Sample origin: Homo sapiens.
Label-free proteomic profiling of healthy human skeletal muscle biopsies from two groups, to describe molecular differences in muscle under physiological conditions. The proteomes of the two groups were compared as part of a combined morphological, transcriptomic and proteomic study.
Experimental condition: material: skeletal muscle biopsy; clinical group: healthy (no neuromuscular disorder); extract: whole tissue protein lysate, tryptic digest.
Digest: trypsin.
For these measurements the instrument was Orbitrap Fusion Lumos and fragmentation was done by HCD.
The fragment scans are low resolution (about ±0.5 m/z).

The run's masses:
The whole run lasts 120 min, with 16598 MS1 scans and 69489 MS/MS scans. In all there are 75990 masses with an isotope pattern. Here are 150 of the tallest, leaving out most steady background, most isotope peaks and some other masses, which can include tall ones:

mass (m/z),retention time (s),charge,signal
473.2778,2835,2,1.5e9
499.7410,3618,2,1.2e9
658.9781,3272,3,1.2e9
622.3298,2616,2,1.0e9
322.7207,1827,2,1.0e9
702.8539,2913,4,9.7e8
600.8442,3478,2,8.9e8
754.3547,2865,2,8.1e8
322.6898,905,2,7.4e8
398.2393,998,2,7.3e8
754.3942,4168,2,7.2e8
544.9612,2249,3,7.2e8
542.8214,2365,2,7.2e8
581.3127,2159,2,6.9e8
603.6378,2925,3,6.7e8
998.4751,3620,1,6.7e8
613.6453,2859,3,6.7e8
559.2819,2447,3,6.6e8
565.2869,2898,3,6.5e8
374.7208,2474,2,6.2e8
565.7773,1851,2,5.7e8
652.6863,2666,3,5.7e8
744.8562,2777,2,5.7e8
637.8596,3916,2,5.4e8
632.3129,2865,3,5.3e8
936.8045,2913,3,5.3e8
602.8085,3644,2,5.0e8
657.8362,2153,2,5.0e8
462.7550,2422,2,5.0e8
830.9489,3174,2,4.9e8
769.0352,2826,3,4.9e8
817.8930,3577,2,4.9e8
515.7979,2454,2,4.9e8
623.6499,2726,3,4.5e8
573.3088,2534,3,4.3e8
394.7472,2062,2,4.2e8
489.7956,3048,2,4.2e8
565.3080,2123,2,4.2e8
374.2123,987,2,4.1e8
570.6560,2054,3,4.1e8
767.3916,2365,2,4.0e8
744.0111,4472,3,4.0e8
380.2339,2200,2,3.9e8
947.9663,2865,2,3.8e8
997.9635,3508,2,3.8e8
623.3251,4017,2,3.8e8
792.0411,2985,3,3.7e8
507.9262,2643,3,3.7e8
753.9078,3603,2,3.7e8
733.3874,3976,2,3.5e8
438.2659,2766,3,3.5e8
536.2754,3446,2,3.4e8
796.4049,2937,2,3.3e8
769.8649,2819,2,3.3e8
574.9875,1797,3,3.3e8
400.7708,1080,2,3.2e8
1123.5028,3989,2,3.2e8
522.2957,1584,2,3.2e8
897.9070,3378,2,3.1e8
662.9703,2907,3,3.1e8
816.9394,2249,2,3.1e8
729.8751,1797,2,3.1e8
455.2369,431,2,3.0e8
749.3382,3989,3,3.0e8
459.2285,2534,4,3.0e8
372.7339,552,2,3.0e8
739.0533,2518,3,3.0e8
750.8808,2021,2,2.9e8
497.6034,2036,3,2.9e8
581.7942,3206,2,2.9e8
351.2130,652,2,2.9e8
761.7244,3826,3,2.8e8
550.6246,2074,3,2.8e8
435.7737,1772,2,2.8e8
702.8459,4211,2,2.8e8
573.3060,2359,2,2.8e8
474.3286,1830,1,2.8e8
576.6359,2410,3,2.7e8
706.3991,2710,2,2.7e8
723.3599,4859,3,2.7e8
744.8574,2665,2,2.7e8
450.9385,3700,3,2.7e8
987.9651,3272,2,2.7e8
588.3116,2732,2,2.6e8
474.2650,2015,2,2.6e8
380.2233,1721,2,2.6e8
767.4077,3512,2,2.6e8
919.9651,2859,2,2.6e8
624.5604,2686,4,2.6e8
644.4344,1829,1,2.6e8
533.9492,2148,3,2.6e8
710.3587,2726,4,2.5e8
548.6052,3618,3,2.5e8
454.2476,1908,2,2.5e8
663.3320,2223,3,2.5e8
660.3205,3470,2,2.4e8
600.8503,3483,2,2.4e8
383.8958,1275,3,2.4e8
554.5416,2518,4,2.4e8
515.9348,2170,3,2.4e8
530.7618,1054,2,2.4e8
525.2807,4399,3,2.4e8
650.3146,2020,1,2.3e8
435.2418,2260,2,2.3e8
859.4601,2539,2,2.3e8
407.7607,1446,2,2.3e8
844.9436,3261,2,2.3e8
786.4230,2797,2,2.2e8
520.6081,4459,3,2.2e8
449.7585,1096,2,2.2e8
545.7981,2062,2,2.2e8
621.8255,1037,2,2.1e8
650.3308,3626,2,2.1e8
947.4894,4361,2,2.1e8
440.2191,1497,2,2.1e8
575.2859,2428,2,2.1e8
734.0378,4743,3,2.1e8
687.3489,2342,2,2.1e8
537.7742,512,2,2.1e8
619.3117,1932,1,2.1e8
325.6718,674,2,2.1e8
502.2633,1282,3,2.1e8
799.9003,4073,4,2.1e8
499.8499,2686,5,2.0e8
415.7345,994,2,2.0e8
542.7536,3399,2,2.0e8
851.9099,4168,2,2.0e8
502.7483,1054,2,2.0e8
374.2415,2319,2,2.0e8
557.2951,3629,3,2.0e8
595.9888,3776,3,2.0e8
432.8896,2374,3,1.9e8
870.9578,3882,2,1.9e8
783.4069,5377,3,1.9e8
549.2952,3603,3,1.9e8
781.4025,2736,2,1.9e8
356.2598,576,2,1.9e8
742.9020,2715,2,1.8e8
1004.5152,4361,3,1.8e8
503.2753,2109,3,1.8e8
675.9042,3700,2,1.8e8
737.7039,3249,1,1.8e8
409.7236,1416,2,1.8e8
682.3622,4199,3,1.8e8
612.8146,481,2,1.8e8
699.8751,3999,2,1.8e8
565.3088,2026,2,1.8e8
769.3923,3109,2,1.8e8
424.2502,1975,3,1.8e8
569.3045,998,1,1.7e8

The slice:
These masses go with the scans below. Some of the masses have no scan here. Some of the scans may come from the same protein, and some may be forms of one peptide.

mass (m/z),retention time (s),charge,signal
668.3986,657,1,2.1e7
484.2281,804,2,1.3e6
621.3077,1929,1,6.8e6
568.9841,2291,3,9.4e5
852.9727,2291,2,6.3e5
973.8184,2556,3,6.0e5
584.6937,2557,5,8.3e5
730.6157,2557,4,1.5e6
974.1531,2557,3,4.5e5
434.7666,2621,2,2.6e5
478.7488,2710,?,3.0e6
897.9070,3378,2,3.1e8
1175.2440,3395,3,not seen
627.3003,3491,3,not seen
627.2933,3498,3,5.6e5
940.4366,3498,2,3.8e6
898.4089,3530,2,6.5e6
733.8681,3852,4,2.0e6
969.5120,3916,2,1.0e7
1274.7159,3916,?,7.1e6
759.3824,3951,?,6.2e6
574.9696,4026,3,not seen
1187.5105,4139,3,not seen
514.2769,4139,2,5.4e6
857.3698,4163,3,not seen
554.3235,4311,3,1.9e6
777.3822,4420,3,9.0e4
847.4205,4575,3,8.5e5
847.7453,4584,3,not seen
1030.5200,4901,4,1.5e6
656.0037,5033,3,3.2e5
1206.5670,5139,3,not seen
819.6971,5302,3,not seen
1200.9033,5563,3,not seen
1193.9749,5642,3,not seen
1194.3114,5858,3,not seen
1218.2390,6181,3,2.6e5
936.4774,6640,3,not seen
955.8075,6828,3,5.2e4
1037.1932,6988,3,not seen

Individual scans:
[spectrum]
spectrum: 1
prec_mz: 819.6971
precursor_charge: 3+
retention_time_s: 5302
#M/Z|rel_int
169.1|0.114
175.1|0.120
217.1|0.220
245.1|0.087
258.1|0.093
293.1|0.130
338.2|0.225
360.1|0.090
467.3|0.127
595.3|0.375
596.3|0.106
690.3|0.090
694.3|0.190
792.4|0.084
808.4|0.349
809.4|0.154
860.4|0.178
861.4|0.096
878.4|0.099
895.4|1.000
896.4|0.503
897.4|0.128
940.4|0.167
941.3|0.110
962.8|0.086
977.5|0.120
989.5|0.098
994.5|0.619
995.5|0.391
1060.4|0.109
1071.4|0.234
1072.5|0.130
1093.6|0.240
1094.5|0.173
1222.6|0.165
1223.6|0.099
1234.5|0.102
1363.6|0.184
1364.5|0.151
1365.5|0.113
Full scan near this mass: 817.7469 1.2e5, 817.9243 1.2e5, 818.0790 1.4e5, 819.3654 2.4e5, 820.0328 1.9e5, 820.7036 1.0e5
Interpreted peaks: {"175.1": "y1", "338.2": "y2", "467.3": "y3", "595.3": "y4", "694.3": "y5", "809.4": "y6", "896.4": "y7", "995.5": "y8", "1094.5": "y9", "245.1": "b2", "940.4": "b8", "1071.4": "b9", "1234.5": "b10", "1363.6": "b11", "1060.4": "b18++", "792.4": "y6-NH3", "878.4": "y7-H2O", "977.5": "y8-H2O", "217.1": "a2", "596.3": "y4 isotope", "897.4": "y7 isotope", "941.3": "b8 isotope", "1072.5": "b9 isotope", "1364.5": "b11 isotope"}
Rank 1: IMGYSMQEMYEVVSN(+0.98)VQEYR, probability 50% / IMGYSMQ(+0.98)EMYEVVSNVQEYR, probability 30% / IMGYSMQEMYEVVSNVQEYR picked at isotope +1, probability 5%
Source protein: Coenzyme Q-binding protein COQ10 homolog A, mitochondrial (COQ10A, Q96MF6)

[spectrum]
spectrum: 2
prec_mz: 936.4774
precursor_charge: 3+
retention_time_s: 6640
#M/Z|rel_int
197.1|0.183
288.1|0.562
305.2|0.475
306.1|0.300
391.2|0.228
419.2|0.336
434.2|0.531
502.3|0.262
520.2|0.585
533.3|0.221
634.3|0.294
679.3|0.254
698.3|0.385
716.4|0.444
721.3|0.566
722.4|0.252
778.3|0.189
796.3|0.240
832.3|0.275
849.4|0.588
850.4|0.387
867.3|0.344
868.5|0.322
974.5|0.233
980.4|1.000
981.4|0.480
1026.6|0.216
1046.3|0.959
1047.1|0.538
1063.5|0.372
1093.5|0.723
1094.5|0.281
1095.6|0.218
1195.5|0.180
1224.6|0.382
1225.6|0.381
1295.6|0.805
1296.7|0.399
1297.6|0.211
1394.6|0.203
Interpreted peaks: {"305.2": "y3", "434.2": "y4", "533.3": "y5", "634.3": "y6", "721.3": "y7", "849.4": "y8", "980.4": "y9", "1093.5": "y10", "1224.6": "y11", "1295.6": "y12", "1394.6": "y13", "1046.3": "y21++", "419.2": "b4", "520.2": "b5", "716.4": "b7", "1026.6": "b11", "832.3": "y8-NH3", "502.3": "b5-H2O", "391.2": "a4", "288.1": "b3-H2O or y3-NH3", "722.4": "y7 isotope", "850.4": "y8 isotope", "981.4": "y9 isotope", "1094.5": "y10 isotope", "1296.7": "y12 isotope"}
Rank 1: ASFITPVPGGVGPMTVAMLMQSTVESAK picked at isotope +1, probability 90%
Source protein: C-1-tetrahydrofolate synthase, cytoplasmic (MTHFD1, P11586)

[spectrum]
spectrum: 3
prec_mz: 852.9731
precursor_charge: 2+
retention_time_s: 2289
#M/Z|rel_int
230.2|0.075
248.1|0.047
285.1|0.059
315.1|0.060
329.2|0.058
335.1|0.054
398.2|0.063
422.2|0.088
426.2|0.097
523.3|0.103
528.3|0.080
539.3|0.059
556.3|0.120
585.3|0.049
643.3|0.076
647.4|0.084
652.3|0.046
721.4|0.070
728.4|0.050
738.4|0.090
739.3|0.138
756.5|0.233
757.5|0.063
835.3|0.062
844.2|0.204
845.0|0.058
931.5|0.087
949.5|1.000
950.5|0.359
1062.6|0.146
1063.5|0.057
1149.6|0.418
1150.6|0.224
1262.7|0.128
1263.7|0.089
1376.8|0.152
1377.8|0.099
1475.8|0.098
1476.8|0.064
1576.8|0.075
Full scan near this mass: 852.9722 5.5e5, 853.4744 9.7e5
Interpreted peaks: {"248.1": "y2", "335.1": "y3", "422.2": "y4", "523.3": "y5", "652.3": "y6", "739.3": "y7", "949.5": "y9", "1062.6": "y10", "1149.6": "y11", "1262.7": "y12", "1376.8": "y13", "1475.8": "y14", "1576.8": "y15", "329.2": "b3", "556.3": "b5", "643.3": "b6", "756.5": "b7", "721.4": "y7-H2O", "931.5": "y9-H2O", "426.2": "b4-NH3", "539.3": "b5-NH3", "738.4": "b7-H2O", "528.3": "a5", "728.4": "a7", "844.2": "parent-H2O++", "757.5": "b7 isotope", "950.5": "y9 isotope", "1063.5": "y10 isotope", "1150.6": "y11 isotope", "1263.7": "y12 isotope", "1377.8": "y13 isotope", "1476.8": "y14 isotope"}
Rank 1: KTVNLSIPLSETSSTK, probability 99%
Source protein: AMP deaminase 1 (AMPD1, P23109)

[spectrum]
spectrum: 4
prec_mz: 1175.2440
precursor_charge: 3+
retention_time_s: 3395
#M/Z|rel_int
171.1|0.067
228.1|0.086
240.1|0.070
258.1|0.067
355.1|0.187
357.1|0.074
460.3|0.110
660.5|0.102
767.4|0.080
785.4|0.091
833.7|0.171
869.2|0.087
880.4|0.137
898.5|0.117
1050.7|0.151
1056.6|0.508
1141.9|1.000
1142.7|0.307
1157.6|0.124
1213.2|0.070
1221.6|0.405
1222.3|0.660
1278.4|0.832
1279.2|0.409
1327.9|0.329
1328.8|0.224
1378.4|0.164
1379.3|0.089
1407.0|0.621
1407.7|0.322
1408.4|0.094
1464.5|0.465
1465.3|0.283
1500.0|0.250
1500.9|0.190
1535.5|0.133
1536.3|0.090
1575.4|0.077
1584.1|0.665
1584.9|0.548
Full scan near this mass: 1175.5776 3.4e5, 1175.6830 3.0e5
Interpreted peaks: {"785.4": "y14++", "833.7": "y15++", "869.2": "y16++", "1141.9": "y20++", "1221.6": "y21++", "1278.4": "y22++", "1327.9": "y23++", "1378.4": "y24++", "1407.0": "y25++", "1464.5": "y26++", "1500.0": "y27++", "1535.5": "y28++", "1584.1": "y29++", "1056.6": "y29+++", "171.1": "b2", "228.1": "b3", "357.1": "b4"}
Rank 1: VAGEPAADGTVLC(+57.02)PC(+57.02)C(+57.02)QAPTRPQALSTNLQLAR picked at isotope +1, probability 40% / VAGEPAADGTVLC(+57.02)PC(+57.02)C(+57.02)QAPTRPQ(+0.98)ALSTNLQLAR, probability 15% / VAGEPAADGTVLC(+57.02)PC(+57.02)C(+57.02)QAPTRPQALSTNLQ(+0.98)LAR, probability 10% / VAGEPAADGTVLC(+57.02)PC(+57.02)C(+57.02)QAPTRPQALSTN(+0.98)LQLAR, probability 10%
Source protein: Tripartite motif-containing protein 72 (TRIM72, Q6ZMU5), if the peptide is right

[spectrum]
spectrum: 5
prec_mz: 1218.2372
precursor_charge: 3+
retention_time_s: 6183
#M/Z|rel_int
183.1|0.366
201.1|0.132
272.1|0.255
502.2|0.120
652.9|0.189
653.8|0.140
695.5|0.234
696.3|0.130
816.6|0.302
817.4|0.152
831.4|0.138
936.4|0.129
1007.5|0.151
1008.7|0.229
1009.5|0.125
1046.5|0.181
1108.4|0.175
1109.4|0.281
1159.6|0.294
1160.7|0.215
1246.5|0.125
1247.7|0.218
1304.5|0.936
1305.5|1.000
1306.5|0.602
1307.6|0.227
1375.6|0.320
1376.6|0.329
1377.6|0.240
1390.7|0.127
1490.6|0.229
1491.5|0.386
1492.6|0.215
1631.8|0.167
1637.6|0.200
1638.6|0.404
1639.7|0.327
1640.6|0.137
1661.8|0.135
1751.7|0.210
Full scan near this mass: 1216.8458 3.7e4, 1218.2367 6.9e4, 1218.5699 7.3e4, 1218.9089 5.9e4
Interpreted peaks: none made
Rank 1: no peptide assigned

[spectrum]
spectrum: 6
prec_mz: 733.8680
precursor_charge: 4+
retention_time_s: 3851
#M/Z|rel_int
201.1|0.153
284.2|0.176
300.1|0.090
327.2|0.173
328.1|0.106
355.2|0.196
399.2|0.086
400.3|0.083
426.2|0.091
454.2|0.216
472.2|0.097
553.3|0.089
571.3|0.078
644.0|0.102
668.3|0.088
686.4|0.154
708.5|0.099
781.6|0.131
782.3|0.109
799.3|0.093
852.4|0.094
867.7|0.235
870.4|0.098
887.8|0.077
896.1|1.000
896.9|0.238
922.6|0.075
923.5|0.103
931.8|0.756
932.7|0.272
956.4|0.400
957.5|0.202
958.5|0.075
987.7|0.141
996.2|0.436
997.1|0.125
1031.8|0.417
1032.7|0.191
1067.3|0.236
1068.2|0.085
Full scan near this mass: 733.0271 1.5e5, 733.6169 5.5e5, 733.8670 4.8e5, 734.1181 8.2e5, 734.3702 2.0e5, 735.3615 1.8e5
Interpreted peaks: {"284.2": "y2", "956.4": "y8", "644.0": "y11++", "708.5": "y12++", "896.1": "y16++", "931.8": "y17++", "996.2": "y18++", "1031.8": "y19++", "472.2": "b5", "571.3": "b6", "686.4": "b7", "799.3": "b8", "870.4": "b9", "987.7": "y18-H2O++", "355.2": "b4-H2O", "454.2": "b5-H2O", "553.3": "b6-H2O", "668.3": "b7-H2O", "852.4": "b9-H2O", "957.5": "y8 isotope"}
Rank 1: EGSVVVDLAAEAGGN(+0.98)FETTKPGELYIHK, probability 75% / EGSVVVDLAAEAGGNFETTKPGELYIHK picked at isotope +1, probability 5%
Source protein: NAD(P) transhydrogenase, mitochondrial (NNT, Q13423), if the peptide is right

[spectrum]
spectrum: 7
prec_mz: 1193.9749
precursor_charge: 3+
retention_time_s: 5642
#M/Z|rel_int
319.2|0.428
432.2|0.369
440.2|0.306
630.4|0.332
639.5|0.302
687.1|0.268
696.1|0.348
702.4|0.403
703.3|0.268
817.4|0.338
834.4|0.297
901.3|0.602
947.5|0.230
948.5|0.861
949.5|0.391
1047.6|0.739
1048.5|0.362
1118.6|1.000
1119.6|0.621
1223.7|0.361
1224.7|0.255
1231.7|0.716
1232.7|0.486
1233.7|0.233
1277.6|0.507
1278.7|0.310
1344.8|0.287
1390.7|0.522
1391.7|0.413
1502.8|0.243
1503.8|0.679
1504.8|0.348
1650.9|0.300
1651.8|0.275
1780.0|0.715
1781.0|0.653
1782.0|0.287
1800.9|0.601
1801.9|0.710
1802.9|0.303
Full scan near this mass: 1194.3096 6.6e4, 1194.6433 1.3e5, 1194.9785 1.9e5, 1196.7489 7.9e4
Interpreted peaks: {"319.2": "y3", "432.2": "y4", "702.4": "y7", "817.4": "y8", "948.5": "y9", "1047.6": "y10", "1118.6": "y11", "1344.8": "y13", "1502.8": "y15", "1800.9": "y18", "901.3": "y18++", "947.5": "y27+++", "1277.6": "b13", "639.5": "b13++", "1390.7": "b14", "696.1": "b14++", "1503.8": "b15", "1650.9": "b16", "1780.0": "b17", "687.1": "b14-H2O++", "440.2": "b5-H2O or b9++", "1231.7": "y12 or b24++", "949.5": "y9 isotope", "1048.5": "y10 isotope", "1119.6": "y11 isotope", "1278.7": "b13 isotope", "1391.7": "b14 isotope", "1504.8": "b15 isotope", "1651.8": "b16 isotope", "1781.0": "b17 isotope", "1801.9": "y18 isotope"}
Rank 1: GITSVVPSHQATVLLFEPSNGTLLAVMDGNVITAK, probability 90%
Source protein: Ketimine reductase mu-crystallin (CRYM, Q14894)

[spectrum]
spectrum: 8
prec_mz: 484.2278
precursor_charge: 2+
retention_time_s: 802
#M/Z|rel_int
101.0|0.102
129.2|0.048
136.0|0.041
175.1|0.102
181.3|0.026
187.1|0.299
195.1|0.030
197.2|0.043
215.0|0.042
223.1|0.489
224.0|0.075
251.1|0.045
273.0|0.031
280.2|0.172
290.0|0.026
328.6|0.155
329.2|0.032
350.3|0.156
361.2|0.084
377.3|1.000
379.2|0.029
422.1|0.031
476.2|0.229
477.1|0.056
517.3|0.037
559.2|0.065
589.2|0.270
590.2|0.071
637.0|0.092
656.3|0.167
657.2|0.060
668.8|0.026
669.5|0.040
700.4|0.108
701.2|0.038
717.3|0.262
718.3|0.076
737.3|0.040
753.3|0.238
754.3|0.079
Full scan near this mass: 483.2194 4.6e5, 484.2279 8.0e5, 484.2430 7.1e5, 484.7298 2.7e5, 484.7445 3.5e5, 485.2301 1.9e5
Interpreted peaks: {"175.1": "y1", "290.0": "y2", "476.2": "y4", "589.2": "y5", "717.3": "y6", "251.1": "b2", "379.2": "b3", "700.4": "y6-NH3", "350.3": "y6-H2O++", "223.1": "a2", "361.2": "y3 or b3-H2O", "136.0": "imm(Y)", "477.1": "y4 isotope", "701.2": "y6-NH3 isotope", "718.3": "y6 isotope"}
Rank 1: SYQIDADR, probability 99%
Source protein: AMP deaminase 1 (AMPD1, P23109)

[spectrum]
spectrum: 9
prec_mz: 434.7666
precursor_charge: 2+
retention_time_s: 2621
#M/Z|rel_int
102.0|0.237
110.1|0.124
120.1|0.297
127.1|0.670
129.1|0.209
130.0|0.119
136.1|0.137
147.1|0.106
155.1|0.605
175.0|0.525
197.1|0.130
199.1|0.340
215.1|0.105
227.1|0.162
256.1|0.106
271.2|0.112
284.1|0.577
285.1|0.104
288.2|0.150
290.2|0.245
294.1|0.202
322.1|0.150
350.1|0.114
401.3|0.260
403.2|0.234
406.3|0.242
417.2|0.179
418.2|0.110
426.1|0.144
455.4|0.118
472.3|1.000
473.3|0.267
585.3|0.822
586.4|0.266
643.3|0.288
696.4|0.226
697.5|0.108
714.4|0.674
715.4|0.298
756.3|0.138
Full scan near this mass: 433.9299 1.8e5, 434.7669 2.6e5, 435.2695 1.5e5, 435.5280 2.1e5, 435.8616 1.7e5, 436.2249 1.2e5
Interpreted peaks: {"175.0": "y1", "288.2": "y2", "401.3": "y3", "472.3": "y4", "585.3": "y5", "714.4": "y6", "406.3": "y7++", "155.1": "b2", "284.1": "b3", "696.4": "y6-H2O", "127.1": "a2", "256.1": "a3", "473.3": "y4 isotope", "586.4": "y5 isotope", "697.5": "y6-H2O isotope", "715.4": "y6 isotope"}
Rank 1: GPEIALLR, probability 99%
Source protein: Isoform 3 of DDB1- and CUL4-associated factor 6 (DCAF6, Q58WW2-3) (or a close relative)

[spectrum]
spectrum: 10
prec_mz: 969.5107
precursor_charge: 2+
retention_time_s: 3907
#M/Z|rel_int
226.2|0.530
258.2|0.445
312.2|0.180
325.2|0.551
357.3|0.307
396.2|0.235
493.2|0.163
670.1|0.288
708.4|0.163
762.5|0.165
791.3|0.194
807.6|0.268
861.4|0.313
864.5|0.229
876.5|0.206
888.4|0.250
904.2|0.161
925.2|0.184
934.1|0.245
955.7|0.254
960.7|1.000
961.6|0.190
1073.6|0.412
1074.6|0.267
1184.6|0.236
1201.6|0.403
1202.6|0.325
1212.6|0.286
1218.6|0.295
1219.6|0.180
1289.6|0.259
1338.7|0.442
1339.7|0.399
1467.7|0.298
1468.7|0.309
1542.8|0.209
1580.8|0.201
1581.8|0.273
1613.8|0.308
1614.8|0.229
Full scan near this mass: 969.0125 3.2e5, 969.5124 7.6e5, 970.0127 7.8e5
Interpreted peaks: {"861.4": "y7", "1073.6": "y9", "1202.6": "y10", "1339.7": "y11", "1468.7": "y12", "1581.8": "y13", "791.3": "y13++", "876.5": "y15++", "258.2": "b3", "357.3": "b4", "1184.6": "y10-H2O", "708.4": "a7", "1074.6": "y9 isotope"}
Rank 1: SVAVLEHQ(+0.98)LVEVEETVR, probability 65% / SVAVLEHQLVEVEETVR picked at isotope +1, probability 10%
Source protein: Tripartite motif-containing protein 72 (TRIM72, Q6ZMU5), if the peptide is right

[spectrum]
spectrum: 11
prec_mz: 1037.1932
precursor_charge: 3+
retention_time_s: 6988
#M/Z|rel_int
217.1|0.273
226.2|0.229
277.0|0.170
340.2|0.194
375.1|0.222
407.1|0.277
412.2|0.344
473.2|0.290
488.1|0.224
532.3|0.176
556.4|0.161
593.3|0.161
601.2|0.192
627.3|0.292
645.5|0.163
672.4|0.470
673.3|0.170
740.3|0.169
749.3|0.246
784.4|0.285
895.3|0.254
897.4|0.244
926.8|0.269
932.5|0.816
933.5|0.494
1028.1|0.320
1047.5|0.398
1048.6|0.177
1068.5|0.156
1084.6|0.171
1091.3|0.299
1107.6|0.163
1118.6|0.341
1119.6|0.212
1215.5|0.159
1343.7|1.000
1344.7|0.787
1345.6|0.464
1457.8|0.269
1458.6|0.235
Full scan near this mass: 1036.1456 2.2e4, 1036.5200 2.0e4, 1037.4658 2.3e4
Interpreted peaks: {"407.1": "y3", "593.3": "y5", "932.5": "y8", "1047.5": "y9", "1118.6": "y10", "1343.7": "y12", "672.4": "y12++", "1457.8": "y13", "488.1": "b4", "601.2": "b5", "895.3": "b7", "217.1": "a2", "933.5": "y8 isotope", "1048.6": "y9 isotope", "1119.6": "y10 isotope", "1344.7": "y12 isotope", "1458.6": "y13 isotope"}
Rank 1: MLENIFM(+15.99)PVFEATINPQADPELSVFLK, probability 90%
Source protein: AMP deaminase 1 (AMPD1, P23109)

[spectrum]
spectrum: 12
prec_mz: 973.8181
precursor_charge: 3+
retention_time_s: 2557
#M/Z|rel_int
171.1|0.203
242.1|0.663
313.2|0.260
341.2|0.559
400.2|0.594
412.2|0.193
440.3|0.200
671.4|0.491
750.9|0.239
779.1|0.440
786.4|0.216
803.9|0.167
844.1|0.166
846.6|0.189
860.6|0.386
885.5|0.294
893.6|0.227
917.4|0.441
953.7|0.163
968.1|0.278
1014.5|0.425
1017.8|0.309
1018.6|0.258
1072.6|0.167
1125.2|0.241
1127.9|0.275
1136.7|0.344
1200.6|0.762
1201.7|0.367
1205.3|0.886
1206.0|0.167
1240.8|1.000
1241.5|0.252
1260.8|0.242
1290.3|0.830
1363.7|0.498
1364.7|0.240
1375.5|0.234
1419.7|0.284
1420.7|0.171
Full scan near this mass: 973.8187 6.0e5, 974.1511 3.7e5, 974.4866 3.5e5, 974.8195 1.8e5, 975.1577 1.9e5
Interpreted peaks: {"400.2": "y3", "671.4": "y6", "786.4": "y7", "885.5": "y8", "1014.5": "y9", "1200.6": "y10", "1363.7": "y11", "750.9": "y12++", "844.1": "y14++", "1072.6": "y18++", "1136.7": "y19++", "1205.3": "y20++", "803.9": "y20+++", "1240.8": "y21++", "1290.3": "y22++", "893.6": "y23+++", "1375.5": "y24++", "917.4": "y24+++", "171.1": "b2", "242.1": "b3", "341.2": "b4", "440.3": "b5", "1419.7": "b14", "779.1": "b15++", "953.7": "b17++", "1125.2": "b20++", "1260.8": "b23++", "313.2": "a4", "860.6": "b16++ or y22+++", "1017.8": "b18++ or b10", "968.1": "parent-H2O+++", "1201.7": "y10 isotope", "1364.7": "y11 isotope", "1420.7": "b14 isotope"}
Rank 1: AVAVVAHQQLSEGEHYWEVDVGDKPR, probability 99%
Source protein: Tripartite motif-containing protein 72 (TRIM72, Q6ZMU5)

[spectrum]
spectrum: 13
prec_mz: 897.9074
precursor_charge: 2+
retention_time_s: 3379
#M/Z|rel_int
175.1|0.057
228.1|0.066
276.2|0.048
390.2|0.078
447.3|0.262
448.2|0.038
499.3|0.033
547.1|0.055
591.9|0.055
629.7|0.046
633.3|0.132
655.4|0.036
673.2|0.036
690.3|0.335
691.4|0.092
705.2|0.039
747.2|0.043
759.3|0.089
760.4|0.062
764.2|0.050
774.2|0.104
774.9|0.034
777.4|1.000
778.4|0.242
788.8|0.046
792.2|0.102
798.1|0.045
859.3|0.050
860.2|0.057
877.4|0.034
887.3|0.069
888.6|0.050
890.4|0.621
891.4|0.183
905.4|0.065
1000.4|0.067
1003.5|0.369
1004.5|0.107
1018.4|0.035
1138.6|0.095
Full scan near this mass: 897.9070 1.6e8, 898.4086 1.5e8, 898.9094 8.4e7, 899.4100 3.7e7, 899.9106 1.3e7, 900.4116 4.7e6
Interpreted peaks: {"175.1": "y1", "905.4": "y9", "633.3": "b7", "690.3": "b8", "890.4": "b10", "228.1": "y2-H2O", "887.3": "y9-H2O", "759.3": "y16-H2O++", "673.2": "b8-NH3", "390.2": "a5", "691.4": "b8 isotope", "891.4": "b10 isotope"}
Rank 1: TGTTGQSGAESGTTEPSAR, probability 40%
Source protein: Mucin-19 (MUC19, Q7Z5P9), if the peptide is right

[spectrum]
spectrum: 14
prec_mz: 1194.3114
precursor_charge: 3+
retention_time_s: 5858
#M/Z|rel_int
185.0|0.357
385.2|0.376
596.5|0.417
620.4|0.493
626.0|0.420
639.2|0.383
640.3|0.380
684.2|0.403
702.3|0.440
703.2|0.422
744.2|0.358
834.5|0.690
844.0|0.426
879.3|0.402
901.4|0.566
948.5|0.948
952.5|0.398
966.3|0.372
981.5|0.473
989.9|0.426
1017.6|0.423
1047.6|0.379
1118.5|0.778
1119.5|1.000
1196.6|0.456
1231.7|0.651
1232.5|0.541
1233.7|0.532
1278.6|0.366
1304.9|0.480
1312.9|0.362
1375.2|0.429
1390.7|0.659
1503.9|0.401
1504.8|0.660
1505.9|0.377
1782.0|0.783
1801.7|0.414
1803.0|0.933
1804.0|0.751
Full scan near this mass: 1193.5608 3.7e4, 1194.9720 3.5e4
Interpreted peaks: {"702.3": "y7", "948.5": "y9", "1047.6": "y10", "1118.5": "y11", "901.4": "y18++", "1390.7": "b14", "1231.7": "y12 or b24++"}
Rank 1: GITSVVPSHQATVLLFEPSNGTLLAVMDGNVITAK picked at isotope +1, probability 15% / GITSVVPSHQATVLLFEPSN(+0.98)GTLLAVMDGNVITAK, probability 10%
Source protein: Ketimine reductase mu-crystallin (CRYM, Q14894), if the peptide is right

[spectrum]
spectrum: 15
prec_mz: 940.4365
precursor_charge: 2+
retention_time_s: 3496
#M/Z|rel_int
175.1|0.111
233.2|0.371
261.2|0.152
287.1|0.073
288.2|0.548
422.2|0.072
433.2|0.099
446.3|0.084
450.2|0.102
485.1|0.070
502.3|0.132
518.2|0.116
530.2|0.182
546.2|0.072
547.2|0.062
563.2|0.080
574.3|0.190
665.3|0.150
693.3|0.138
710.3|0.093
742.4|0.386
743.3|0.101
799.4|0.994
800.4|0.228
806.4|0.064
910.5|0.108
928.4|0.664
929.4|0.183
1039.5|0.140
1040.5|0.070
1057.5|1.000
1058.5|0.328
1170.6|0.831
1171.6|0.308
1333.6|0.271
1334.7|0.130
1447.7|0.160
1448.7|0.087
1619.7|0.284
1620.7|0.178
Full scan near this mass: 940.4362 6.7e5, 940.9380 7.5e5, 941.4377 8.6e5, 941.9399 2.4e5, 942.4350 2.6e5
Interpreted peaks: {"175.1": "y1", "288.2": "y2", "574.3": "y5", "742.4": "y7", "799.4": "y8", "928.4": "y9", "1057.5": "y10", "1170.6": "y11", "1333.6": "y12", "1447.7": "y13", "1619.7": "y15", "261.2": "b2", "433.2": "b4", "547.2": "b5", "710.3": "b6", "910.5": "y9-H2O", "1039.5": "y10-H2O", "530.2": "b5-NH3", "693.3": "b6-NH3", "806.4": "b7-NH3", "233.2": "a2", "743.3": "y7 isotope", "800.4": "y8 isotope", "929.4": "y9 isotope", "1058.5": "y10 isotope", "1171.6": "y11 isotope", "1334.7": "y12 isotope", "1448.7": "y13 isotope", "1620.7": "y15 isotope"}
Rank 1: FLGDNYLEEGPAGNDIR, probability 90%
Source protein: AMP deaminase 1 (AMPD1, P23109)

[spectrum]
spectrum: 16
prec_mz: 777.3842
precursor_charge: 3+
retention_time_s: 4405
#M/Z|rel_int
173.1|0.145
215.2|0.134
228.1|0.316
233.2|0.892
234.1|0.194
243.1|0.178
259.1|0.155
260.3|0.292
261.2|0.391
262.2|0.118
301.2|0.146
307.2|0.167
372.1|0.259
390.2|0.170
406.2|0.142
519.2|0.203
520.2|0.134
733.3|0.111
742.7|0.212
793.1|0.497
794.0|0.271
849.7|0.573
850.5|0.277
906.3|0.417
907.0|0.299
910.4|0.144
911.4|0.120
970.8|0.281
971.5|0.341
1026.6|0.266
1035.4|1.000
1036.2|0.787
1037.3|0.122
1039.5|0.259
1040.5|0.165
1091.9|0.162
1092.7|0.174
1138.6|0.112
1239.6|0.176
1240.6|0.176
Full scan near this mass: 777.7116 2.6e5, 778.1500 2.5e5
Interpreted peaks: {"307.2": "y2", "406.2": "y3", "519.2": "y4", "260.3": "y4++", "910.4": "y7", "1039.5": "y8", "1138.6": "y9", "1239.6": "y10", "228.1": "b2", "906.3": "b17++", "1092.7": "b20++", "1040.5": "y8 isotope"}
Rank 1: VQITGDYASGVTVEDFEIVC(+57.02)K, probability 90%
Source protein: AMP deaminase 1 (AMPD1, P23109)

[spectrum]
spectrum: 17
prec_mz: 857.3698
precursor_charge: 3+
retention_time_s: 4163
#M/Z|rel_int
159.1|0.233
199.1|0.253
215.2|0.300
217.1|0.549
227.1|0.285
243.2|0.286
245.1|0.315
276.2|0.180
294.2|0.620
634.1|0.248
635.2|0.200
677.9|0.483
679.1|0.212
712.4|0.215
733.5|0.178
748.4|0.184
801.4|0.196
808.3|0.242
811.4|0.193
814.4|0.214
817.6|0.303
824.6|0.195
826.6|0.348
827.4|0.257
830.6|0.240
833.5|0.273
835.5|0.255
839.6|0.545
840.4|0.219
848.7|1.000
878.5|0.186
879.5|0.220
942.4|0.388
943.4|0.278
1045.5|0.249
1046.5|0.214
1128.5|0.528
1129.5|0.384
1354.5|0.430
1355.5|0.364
Interpreted peaks: {"712.4": "y6", "827.4": "y7", "942.4": "y8", "1128.5": "y9", "1354.5": "y11", "677.9": "y11++", "245.1": "b2", "814.4": "y14-H2O++", "878.5": "y15-H2O++", "1045.5": "y18-H2O++", "227.1": "b2-H2O", "217.1": "a2", "159.1": "imm(W)", "943.4": "y8 isotope", "1355.5": "y11 isotope"}
Rank 1: MIMSGNYQFGSPEWDDYSDTVK, probability 90%
Source protein: Phosphorylase b kinase gamma catalytic chain, skeletal muscle/heart isoform (PHKG1, Q16816)

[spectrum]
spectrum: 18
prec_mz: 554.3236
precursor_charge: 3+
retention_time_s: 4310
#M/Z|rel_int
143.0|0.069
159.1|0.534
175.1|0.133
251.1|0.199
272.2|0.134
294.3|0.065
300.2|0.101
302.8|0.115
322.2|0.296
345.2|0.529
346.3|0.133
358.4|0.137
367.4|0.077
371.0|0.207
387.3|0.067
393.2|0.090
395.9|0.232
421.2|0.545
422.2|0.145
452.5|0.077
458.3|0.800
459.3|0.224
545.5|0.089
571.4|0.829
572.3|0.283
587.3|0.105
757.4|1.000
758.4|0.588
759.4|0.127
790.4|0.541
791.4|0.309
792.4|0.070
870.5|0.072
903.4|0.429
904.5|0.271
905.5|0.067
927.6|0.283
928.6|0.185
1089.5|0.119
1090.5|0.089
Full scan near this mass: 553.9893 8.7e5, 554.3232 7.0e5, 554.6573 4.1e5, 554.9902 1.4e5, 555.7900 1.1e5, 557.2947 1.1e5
Interpreted peaks: {"175.1": "y1", "345.2": "y3", "458.3": "y4", "571.4": "y5", "757.4": "y6", "870.5": "y7", "927.6": "y8", "251.1": "b2", "322.2": "b3", "421.2": "b4", "587.3": "b6-H2O", "387.3": "b8-H2O++", "393.2": "a4", "159.1": "imm(W)", "422.2": "b4 isotope", "459.3": "y4 isotope", "758.4": "y6 isotope", "928.6": "y8 isotope"}
Rank 1: LHAVPSQ(+0.98)GLWLLGLR, probability 80% / LHAVPSQGLWLLGLR picked at isotope +1, probability 10%
Source protein: Tripartite motif-containing protein 72 (TRIM72, Q6ZMU5)

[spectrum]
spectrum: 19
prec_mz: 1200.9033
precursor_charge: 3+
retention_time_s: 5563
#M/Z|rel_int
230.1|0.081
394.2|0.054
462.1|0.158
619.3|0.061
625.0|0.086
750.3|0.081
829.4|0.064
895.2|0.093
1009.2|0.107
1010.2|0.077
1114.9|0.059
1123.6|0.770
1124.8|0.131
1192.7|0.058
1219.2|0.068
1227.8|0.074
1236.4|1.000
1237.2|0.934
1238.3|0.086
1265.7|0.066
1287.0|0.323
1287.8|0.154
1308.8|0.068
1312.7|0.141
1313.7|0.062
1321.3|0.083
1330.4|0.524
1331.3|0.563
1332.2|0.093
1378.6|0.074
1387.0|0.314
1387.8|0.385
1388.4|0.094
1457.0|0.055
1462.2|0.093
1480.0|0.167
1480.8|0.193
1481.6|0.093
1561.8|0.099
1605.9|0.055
Interpreted peaks: {"619.3": "y5", "750.3": "y13++", "895.2": "y16++", "1009.2": "y18++", "1236.4": "y22++", "1287.0": "y23++", "1330.4": "y24++", "1387.0": "y25++", "1480.0": "y26++", "230.1": "b2", "829.4": "b6", "1321.3": "y24-H2O++", "462.1": "b4-H2O"}
Rank 1: NDYSYWLSTPEPMPMSMAPITGENIRPFISR, probability 90%
Source protein: Collagen alpha-1(IV) chain (COL4A1, P02462)

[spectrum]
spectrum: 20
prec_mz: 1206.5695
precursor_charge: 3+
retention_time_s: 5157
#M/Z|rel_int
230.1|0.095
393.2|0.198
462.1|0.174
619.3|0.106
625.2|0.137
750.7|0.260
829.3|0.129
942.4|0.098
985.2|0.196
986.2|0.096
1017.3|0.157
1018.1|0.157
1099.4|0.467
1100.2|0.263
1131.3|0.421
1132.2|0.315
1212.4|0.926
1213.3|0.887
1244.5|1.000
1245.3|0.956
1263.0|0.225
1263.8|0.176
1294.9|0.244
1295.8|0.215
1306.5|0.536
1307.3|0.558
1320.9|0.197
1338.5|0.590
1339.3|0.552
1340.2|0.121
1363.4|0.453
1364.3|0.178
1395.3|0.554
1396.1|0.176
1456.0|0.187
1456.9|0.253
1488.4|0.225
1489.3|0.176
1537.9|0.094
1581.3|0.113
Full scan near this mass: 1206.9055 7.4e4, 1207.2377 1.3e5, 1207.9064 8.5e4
Interpreted peaks: {"619.3": "y5", "1017.3": "y18++", "1131.3": "y20++", "1244.5": "y22++", "1294.9": "y23++", "1395.3": "y25++", "1488.4": "y26++", "230.1": "b2", "393.2": "b3", "829.3": "b6", "942.4": "b7", "462.1": "b4-H2O", "625.2": "b5-H2O", "1099.4": "b19-H2O++", "1338.5": "y24++ or b11-H2O"}
Rank 1: NDYSYWLSTPEPMPMSM(+15.99)APITGEN(+0.98)IRPFISR, probability 30% / NDYSYWLSTPEPMPM(+15.99)SMAPITGEN(+0.98)IRPFISR, probability 30% / NDYSYWLSTPEPMP(+15.99)MSMAPITGEN(+0.98)IRPFISR, probability 15% / NDYSYWLSTPEPM(+15.99)PMSMAPITGEN(+0.98)IRPFISR, probability 5%
Source protein: Collagen alpha-1(IV) chain (COL4A1, P02462), if the peptide is right

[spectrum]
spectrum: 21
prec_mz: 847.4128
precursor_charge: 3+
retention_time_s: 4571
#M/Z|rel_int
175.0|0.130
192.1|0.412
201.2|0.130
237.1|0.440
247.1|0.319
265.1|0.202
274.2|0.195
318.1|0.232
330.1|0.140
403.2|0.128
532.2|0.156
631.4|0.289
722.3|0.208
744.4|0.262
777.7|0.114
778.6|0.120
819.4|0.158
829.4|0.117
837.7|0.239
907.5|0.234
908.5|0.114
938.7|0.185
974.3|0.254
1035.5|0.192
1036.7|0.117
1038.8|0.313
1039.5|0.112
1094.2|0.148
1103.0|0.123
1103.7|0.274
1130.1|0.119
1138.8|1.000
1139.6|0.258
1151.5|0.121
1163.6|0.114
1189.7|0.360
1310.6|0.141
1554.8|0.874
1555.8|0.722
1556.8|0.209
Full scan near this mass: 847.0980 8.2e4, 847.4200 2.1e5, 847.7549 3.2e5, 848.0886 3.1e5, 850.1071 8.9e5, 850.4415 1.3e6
Interpreted peaks: {"175.0": "y1", "274.2": "y2", "403.2": "y3", "532.2": "y4", "631.4": "y5", "744.4": "y6", "907.5": "y7", "1035.5": "y8", "1163.6": "y9", "1310.6": "y10", "1554.8": "y12", "777.7": "y12++", "938.7": "y15++", "974.3": "y16++", "1038.8": "y17++", "1103.0": "y18++", "1138.8": "y19++", "265.1": "b2", "1094.2": "y18-H2O++", "247.1": "b2-H2O", "318.1": "b3-H2O", "237.1": "a2", "908.5": "y7 isotope", "1036.7": "y8 isotope", "1555.8": "y12 isotope"}
Rank 1: YTAEEALAHPFFQQYLVEEVR, probability 90%
Source protein: Phosphorylase b kinase gamma catalytic chain, skeletal muscle/heart isoform (PHKG1, Q16816)

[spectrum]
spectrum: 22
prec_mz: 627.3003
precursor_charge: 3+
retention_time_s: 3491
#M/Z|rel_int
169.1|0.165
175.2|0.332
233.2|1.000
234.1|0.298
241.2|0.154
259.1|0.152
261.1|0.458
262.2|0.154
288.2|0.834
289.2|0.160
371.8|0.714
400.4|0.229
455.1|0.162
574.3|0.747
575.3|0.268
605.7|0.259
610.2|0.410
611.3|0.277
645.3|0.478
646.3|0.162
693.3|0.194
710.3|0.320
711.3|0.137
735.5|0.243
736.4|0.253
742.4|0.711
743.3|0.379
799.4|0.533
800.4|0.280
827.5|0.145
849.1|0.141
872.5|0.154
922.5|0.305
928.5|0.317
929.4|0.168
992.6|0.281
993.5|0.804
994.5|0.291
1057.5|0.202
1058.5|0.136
Same neutral mass as scan 15, at another charge and at about the same time. Shared peaks include scan 15's b6, y1, y2, y5, y7, y8, y9 and y10.
Interpreted peaks: {"175.2": "y1", "288.2": "y2", "259.1": "y4++", "574.3": "y5", "645.3": "y6", "742.4": "y7", "371.8": "y7++", "799.4": "y8", "400.4": "y8++", "928.5": "y9", "1057.5": "y10", "261.1": "b2", "710.3": "b6", "693.3": "b6-NH3", "233.2": "a2", "575.3": "y5 isotope", "646.3": "y6 isotope", "711.3": "b6 isotope", "743.3": "y7 isotope", "800.4": "y8 isotope", "929.4": "y9 isotope", "1058.5": "y10 isotope"}
Rank 1: FLGDNYLEEGPAGNDIR, probability 99%
Source protein: AMP deaminase 1 (AMPD1, P23109)

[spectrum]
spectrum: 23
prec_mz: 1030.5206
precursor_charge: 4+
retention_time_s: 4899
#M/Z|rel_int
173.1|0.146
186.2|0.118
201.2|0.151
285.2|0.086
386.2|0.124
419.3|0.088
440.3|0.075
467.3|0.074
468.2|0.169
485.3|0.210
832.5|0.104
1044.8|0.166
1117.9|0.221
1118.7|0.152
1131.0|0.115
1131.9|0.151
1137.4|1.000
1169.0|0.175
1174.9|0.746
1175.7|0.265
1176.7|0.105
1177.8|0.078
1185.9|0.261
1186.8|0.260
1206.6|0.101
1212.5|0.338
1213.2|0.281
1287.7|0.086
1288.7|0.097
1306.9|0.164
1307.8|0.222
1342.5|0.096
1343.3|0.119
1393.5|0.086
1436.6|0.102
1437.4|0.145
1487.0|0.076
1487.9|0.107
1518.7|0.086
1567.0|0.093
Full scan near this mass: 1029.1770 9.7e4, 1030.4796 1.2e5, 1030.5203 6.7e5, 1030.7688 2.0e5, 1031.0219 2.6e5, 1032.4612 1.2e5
Interpreted peaks: {"419.3": "y3", "832.5": "y7", "1288.7": "y11", "1518.7": "y13", "1137.4": "y20++", "1185.9": "y21++", "1393.5": "y26++", "1436.6": "y27++", "1487.0": "y28++", "1117.9": "y32+++", "1174.9": "y34+++", "1212.5": "y35+++", "201.2": "b2", "386.2": "b4", "485.3": "b5", "467.3": "b5-H2O", "468.2": "b5-NH3", "173.1": "a2", "1044.8": "b22-H2O++ or y30+++", "1342.5": "y25++ or b28-H2O++"}
Rank 1: SLANVILGGYGTTSTAGGKPMEISGTHTEIN(+0.98)LDNAIDMIR, probability 60% / SLANVILGGYGTTSTAGGKPMEISGTHTEINLDNAIDMIR picked at isotope +1, probability 20%
Source protein: NAD(P) transhydrogenase, mitochondrial (NNT, Q13423), if the peptide is right

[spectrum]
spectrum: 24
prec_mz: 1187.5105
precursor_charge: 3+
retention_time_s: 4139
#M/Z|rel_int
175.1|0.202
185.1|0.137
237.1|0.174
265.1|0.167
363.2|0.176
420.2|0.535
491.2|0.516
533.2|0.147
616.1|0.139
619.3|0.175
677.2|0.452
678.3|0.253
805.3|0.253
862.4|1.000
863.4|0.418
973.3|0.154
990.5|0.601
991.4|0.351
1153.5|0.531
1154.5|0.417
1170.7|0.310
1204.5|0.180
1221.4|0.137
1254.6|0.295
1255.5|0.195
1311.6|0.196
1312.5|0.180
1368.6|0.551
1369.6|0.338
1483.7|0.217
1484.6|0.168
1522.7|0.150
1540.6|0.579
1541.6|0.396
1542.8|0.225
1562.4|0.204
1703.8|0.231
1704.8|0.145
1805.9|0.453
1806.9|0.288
Interpreted peaks: {"175.1": "y1", "363.2": "y3", "420.2": "y4", "491.2": "y5", "677.2": "y6", "805.3": "y7", "862.4": "y8", "990.5": "y9", "1153.5": "y10", "1254.6": "y11", "1311.6": "y12", "1368.6": "y13", "1483.7": "y14", "1540.6": "y15", "1703.8": "y16", "1522.7": "y15-H2O", "619.3": "b5-H2O", "1562.4": "b29-H2O++", "265.1": "a2", "678.3": "y6 isotope", "863.4": "y8 isotope", "991.4": "y9 isotope", "1154.5": "y10 isotope", "1255.5": "y11 isotope", "1312.5": "y12 isotope", "1369.6": "y13 isotope", "1484.6": "y14 isotope", "1541.6": "y15 isotope", "1704.8": "y16 isotope"}
Rank 1: YEGTWSNGLQDGYGVETYGDGGTYQGQWAGGMR, probability 90%
Source protein: Junctophilin-1 (JPH1, Q9HDC5)

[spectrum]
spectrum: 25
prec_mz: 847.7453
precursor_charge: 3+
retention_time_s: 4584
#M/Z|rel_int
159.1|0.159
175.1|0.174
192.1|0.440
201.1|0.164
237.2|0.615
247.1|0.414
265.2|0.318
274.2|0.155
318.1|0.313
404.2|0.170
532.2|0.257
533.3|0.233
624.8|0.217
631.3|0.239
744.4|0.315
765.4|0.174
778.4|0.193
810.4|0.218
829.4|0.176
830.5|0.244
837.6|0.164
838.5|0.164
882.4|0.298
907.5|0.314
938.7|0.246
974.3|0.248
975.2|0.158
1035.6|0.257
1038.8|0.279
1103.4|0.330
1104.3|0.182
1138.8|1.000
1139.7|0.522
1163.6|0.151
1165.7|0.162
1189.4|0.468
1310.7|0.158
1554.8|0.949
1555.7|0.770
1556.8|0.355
Interpreted peaks: {"175.1": "y1", "274.2": "y2", "532.2": "y4", "631.3": "y5", "744.4": "y6", "907.5": "y7", "1035.6": "y8", "1163.6": "y9", "1310.7": "y10", "1554.8": "y12", "882.4": "y14++", "938.7": "y15++", "974.3": "y16++", "1038.8": "y17++", "1103.4": "y18++", "1138.8": "y19++", "1189.4": "y20++", "265.2": "b2", "778.4": "b7", "837.6": "y13-H2O++", "247.1": "b2-H2O", "318.1": "b3-H2O", "237.2": "a2", "1555.7": "y12 isotope"}
Rank 1: YTAEEALAHPFFQQYLVEEVR picked at isotope +1, probability 25% / YTAEEALAHPFFQ(+0.98)QYLVEEVR, probability 10%
Source protein: Phosphorylase b kinase gamma catalytic chain, skeletal muscle/heart isoform (PHKG1, Q16816), if the peptide is right

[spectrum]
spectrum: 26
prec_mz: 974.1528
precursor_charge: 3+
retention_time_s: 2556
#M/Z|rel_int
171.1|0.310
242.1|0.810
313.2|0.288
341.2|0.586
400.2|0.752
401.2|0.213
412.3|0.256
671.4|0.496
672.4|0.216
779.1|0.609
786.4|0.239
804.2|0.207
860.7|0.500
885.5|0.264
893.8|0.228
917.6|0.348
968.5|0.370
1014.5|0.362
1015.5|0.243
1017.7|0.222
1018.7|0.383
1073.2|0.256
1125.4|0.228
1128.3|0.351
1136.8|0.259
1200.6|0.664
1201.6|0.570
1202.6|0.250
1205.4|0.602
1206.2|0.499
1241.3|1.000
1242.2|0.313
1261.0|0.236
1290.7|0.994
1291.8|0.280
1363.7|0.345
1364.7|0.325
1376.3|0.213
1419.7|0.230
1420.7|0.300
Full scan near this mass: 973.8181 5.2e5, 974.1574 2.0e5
Compared with scan 12, this peptide measures about 1.00 Da heavier. Shared peaks include that scan's y11, y19++, y20++, y20+++, y21++, y22++, y23+++ and y24+++.
Interpreted peaks: {"400.2": "y3", "671.4": "y6", "786.4": "y7", "885.5": "y8", "1014.5": "y9", "1200.6": "y10", "1363.7": "y11", "1073.2": "y18++", "1136.8": "y19++", "1205.4": "y20++", "804.2": "y20+++", "1241.3": "y21++", "1290.7": "y22++", "893.8": "y23+++", "917.6": "y24+++", "171.1": "b2", "242.1": "b3", "341.2": "b4", "1420.7": "b14", "779.1": "b15++", "1125.4": "b20++", "1261.0": "b23++", "313.2": "a4", "412.3": "a5", "860.7": "b16++ or y22+++", "1018.7": "b18++ or b10", "968.5": "parent-H2O+++", "401.2": "y3 isotope", "672.4": "y6 isotope", "1015.5": "y9 isotope", "1201.6": "y10 isotope", "1364.7": "y11 isotope"}
Rank 1: AVAVVAHQQ(+0.98)LSEGEHYWEVDVGDKPR, probability 60% / AVAVVAHQ(+0.98)QLSEGEHYWEVDVGDKPR, probability 30%
Source protein: Tripartite motif-containing protein 72 (TRIM72, Q6ZMU5)

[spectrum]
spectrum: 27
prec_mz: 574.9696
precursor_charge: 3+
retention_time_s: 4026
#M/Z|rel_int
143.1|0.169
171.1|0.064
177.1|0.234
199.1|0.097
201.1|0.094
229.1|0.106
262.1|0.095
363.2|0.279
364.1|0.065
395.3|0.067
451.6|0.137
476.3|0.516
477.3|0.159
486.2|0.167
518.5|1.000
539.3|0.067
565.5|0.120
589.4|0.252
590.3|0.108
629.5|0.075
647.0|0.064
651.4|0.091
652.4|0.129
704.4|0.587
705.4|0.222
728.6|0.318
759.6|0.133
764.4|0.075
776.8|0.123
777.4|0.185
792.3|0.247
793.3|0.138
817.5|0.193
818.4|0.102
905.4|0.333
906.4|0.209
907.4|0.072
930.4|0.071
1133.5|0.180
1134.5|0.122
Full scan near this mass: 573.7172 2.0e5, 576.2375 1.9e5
Interpreted peaks: {"262.1": "y2", "363.2": "y3", "476.3": "y4", "589.4": "y5", "704.4": "y6", "817.5": "y7", "930.4": "y8", "759.6": "y14++", "792.3": "b8", "905.4": "b9", "1133.5": "b11", "177.1": "a2", "364.1": "y3 isotope", "477.3": "y4 isotope", "590.3": "y5 isotope", "705.4": "y6 isotope", "793.3": "b8 isotope", "818.4": "y7 isotope", "906.4": "b9 isotope", "1134.5": "b11 isotope"}
Rank 1: GFGSDKEAILDIITSR picked at isotope +1, probability 55%
Source protein: Annexin A6 (ANXA6, P08133), if the peptide is right

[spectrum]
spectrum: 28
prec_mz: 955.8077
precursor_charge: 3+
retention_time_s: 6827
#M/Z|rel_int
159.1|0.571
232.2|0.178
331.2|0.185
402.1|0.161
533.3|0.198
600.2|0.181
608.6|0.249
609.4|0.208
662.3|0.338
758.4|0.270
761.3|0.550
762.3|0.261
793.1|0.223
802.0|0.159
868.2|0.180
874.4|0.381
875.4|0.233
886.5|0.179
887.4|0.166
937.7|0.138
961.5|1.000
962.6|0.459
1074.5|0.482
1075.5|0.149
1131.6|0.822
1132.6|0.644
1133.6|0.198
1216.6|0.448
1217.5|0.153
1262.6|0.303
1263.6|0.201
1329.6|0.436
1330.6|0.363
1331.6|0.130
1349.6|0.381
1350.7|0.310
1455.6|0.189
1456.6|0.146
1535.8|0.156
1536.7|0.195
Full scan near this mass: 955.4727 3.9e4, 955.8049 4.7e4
Interpreted peaks: {"232.2": "y2", "331.2": "y3", "402.1": "y4", "533.3": "y5", "662.3": "y6", "761.3": "y7", "874.4": "y8", "961.5": "y9", "1074.5": "y10", "1131.6": "y11", "1262.6": "y12", "1349.6": "y13", "1535.8": "y14", "886.5": "b8", "1216.6": "b11", "608.6": "b11++", "1329.6": "b12", "758.4": "b13++", "802.0": "b14++", "793.1": "b14-H2O++", "159.1": "imm(W)", "762.3": "y7 isotope", "875.4": "y8 isotope", "962.6": "y9 isotope", "1075.5": "y10 isotope", "1132.6": "y11 isotope", "1217.5": "b11 isotope", "1263.6": "y12 isotope", "1330.6": "b12 isotope", "1350.7": "y13 isotope"}
Rank 1: LQGTHYSVQSDIWSMGLSLVEMAVGR picked at isotope +1, probability 90%
Source protein: Dual specificity mitogen-activated protein kinase kinase 1 (MAP2K1, Q02750)

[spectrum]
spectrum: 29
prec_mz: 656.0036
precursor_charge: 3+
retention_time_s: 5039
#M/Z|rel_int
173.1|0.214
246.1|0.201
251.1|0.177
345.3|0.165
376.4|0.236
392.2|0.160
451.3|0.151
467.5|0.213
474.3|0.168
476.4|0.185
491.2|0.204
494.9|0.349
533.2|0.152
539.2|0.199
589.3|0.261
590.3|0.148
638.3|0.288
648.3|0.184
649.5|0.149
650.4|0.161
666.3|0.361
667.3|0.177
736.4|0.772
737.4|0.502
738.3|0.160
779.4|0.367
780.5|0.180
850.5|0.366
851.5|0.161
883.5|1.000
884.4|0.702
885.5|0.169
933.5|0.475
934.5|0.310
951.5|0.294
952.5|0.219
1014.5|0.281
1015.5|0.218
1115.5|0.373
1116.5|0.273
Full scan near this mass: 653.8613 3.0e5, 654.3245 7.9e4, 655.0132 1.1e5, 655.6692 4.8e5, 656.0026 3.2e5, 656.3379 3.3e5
Interpreted peaks: {"246.1": "y2", "345.3": "y3", "474.3": "y4", "589.3": "y5", "736.4": "y6", "883.5": "y7", "1014.5": "y8", "1115.5": "y9", "650.4": "y11++", "451.3": "b4", "666.3": "b6", "779.4": "b7", "850.5": "b8", "951.5": "b9", "476.4": "b9++", "648.3": "b6-H2O", "933.5": "b9-H2O", "467.5": "b9-H2O++", "173.1": "a2 or y3++", "667.3": "b6 isotope", "780.5": "b7 isotope", "851.5": "b8 isotope", "884.4": "y7 isotope", "934.5": "b9-H2O isotope", "952.5": "b9 isotope", "1015.5": "y8 isotope", "1116.5": "y9 isotope"}
Rank 1: SLLHSQLATMFFDEVVK picked at isotope +1, probability 35% / SLLHSQ(+0.98)LATMFFDEVVK, probability 5%
Source protein: Coenzyme Q-binding protein COQ10 homolog A, mitochondrial (COQ10A, Q96MF6), if the peptide is right

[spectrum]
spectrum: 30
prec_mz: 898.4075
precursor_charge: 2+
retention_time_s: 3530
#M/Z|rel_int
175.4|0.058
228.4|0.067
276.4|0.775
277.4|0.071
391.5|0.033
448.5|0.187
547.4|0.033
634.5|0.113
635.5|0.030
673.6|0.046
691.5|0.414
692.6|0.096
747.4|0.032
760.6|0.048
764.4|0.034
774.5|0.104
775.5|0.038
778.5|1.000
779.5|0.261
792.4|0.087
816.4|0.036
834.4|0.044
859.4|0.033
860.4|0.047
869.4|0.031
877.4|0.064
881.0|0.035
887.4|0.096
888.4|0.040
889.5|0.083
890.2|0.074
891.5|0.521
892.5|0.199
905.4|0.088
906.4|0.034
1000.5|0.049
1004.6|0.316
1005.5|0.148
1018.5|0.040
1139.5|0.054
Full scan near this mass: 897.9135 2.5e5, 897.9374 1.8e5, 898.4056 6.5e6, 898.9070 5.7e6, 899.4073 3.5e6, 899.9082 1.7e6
Interpreted peaks: none made
Rank 1: unknown

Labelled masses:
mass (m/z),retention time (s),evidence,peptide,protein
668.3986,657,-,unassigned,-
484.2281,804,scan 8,SYQIDADR,AMPD1
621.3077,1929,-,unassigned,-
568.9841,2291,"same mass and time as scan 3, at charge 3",KTVNLSIPLSETSSTK,AMPD1
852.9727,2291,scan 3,KTVNLSIPLSETSSTK,AMPD1
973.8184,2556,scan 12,AVAVVAHQQLSEGEHYWEVDVGDKPR,TRIM72
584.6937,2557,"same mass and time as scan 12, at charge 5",AVAVVAHQQLSEGEHYWEVDVGDKPR,TRIM72
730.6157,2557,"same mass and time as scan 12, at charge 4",AVAVVAHQQLSEGEHYWEVDVGDKPR,TRIM72
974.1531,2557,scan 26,AVAVVAHQQ(+0.98)LSEGEHYWEVDVGDKPR (site uncertain),TRIM72
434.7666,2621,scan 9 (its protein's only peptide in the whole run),GPEIALLR,DCAF6 (or a close relative) (rests on one peptide)
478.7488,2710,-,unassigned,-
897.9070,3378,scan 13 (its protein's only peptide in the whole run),TGTTGQSGAESGTTEPSAR (only a guess),"MUC19, if the peptide is right (rests on one peptide)"
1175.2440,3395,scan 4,VAGEPAADGTVLC(+57.02)PC(+57.02)C(+57.02)QAPTRPQALSTNLQLAR picked at isotope +1 (only a guess),"TRIM72, if the peptide is right"
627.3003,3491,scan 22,FLGDNYLEEGPAGNDIR,AMPD1
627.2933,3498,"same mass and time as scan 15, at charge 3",FLGDNYLEEGPAGNDIR,AMPD1
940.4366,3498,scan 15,FLGDNYLEEGPAGNDIR,AMPD1
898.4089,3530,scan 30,unassigned,-
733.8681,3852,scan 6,EGSVVVDLAAEAGGN(+0.98)FETTKPGELYIHK (uncertain),"NNT, if the peptide is right"
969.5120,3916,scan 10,SVAVLEHQ(+0.98)LVEVEETVR (uncertain),"TRIM72, if the peptide is right"
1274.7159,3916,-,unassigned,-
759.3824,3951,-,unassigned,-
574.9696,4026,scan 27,GFGSDKEAILDIITSR picked at isotope +1 (uncertain),"ANXA6, if the peptide is right"
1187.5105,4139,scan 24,YEGTWSNGLQDGYGVETYGDGGTYQGQWAGGMR,JPH1
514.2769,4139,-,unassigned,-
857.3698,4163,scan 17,MIMSGNYQFGSPEWDDYSDTVK,PHKG1
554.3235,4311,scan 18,LHAVPSQ(+0.98)GLWLLGLR (uncertain),TRIM72
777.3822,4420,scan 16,VQITGDYASGVTVEDFEIVC(+57.02)K,AMPD1
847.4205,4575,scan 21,YTAEEALAHPFFQQYLVEEVR,PHKG1
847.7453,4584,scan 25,YTAEEALAHPFFQQYLVEEVR picked at isotope +1 (only a guess),"PHKG1, if the peptide is right"
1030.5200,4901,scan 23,SLANVILGGYGTTSTAGGKPMEISGTHTEIN(+0.98)LDNAIDMIR (uncertain),"NNT, if the peptide is right"
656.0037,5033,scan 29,SLLHSQLATMFFDEVVK picked at isotope +1 (only a guess),"COQ10A, if the peptide is right"
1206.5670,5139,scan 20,NDYSYWLSTPEPMPMSM(+15.99)APITGEN(+0.98)IRPFISR (only a guess),"COL4A1, if the peptide is right"
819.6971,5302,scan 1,IMGYSMQEMYEVVSN(+0.98)VQEYR (modification uncertain),COQ10A
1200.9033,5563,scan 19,NDYSYWLSTPEPMPMSMAPITGENIRPFISR,COL4A1
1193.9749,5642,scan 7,GITSVVPSHQATVLLFEPSNGTLLAVMDGNVITAK,CRYM
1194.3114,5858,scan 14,GITSVVPSHQATVLLFEPSNGTLLAVMDGNVITAK picked at isotope +1 (only a guess),"CRYM, if the peptide is right"
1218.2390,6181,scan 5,unassigned,-
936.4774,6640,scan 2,ASFITPVPGGVGPMTVAMLMQSTVESAK picked at isotope +1,MTHFD1
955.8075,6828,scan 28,LQGTHYSVQSDIWSMGLSLVEMAVGR picked at isotope +1,MAP2K1
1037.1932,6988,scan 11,MLENIFM(+15.99)PVFEATINPQADPELSVFLK,AMPD1

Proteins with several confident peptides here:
- Scans 3, 8, 11, 15, 16 and 22: 5 peptides of AMP deaminase 1 (AMPD1, P23109). These scans cover residues 80-95, 118-138, 322-329, 478-504 and 700-716 of its 747 residues.
- Scans 12, 18 and 26: 2 peptides of Tripartite motif-containing protein 72 (TRIM72, Q6ZMU5). These scans cover residues 331-356 and 372-386 of its 477 residues. Scans 4 and 10 may belong here too.
- Scans 17 and 21: 2 peptides of Phosphorylase b kinase gamma catalytic chain, skeletal muscle/heart isoform (PHKG1, Q16816). These scans cover residues 241-262 and 277-297 of its 387 residues. Scan 25 may belong here too.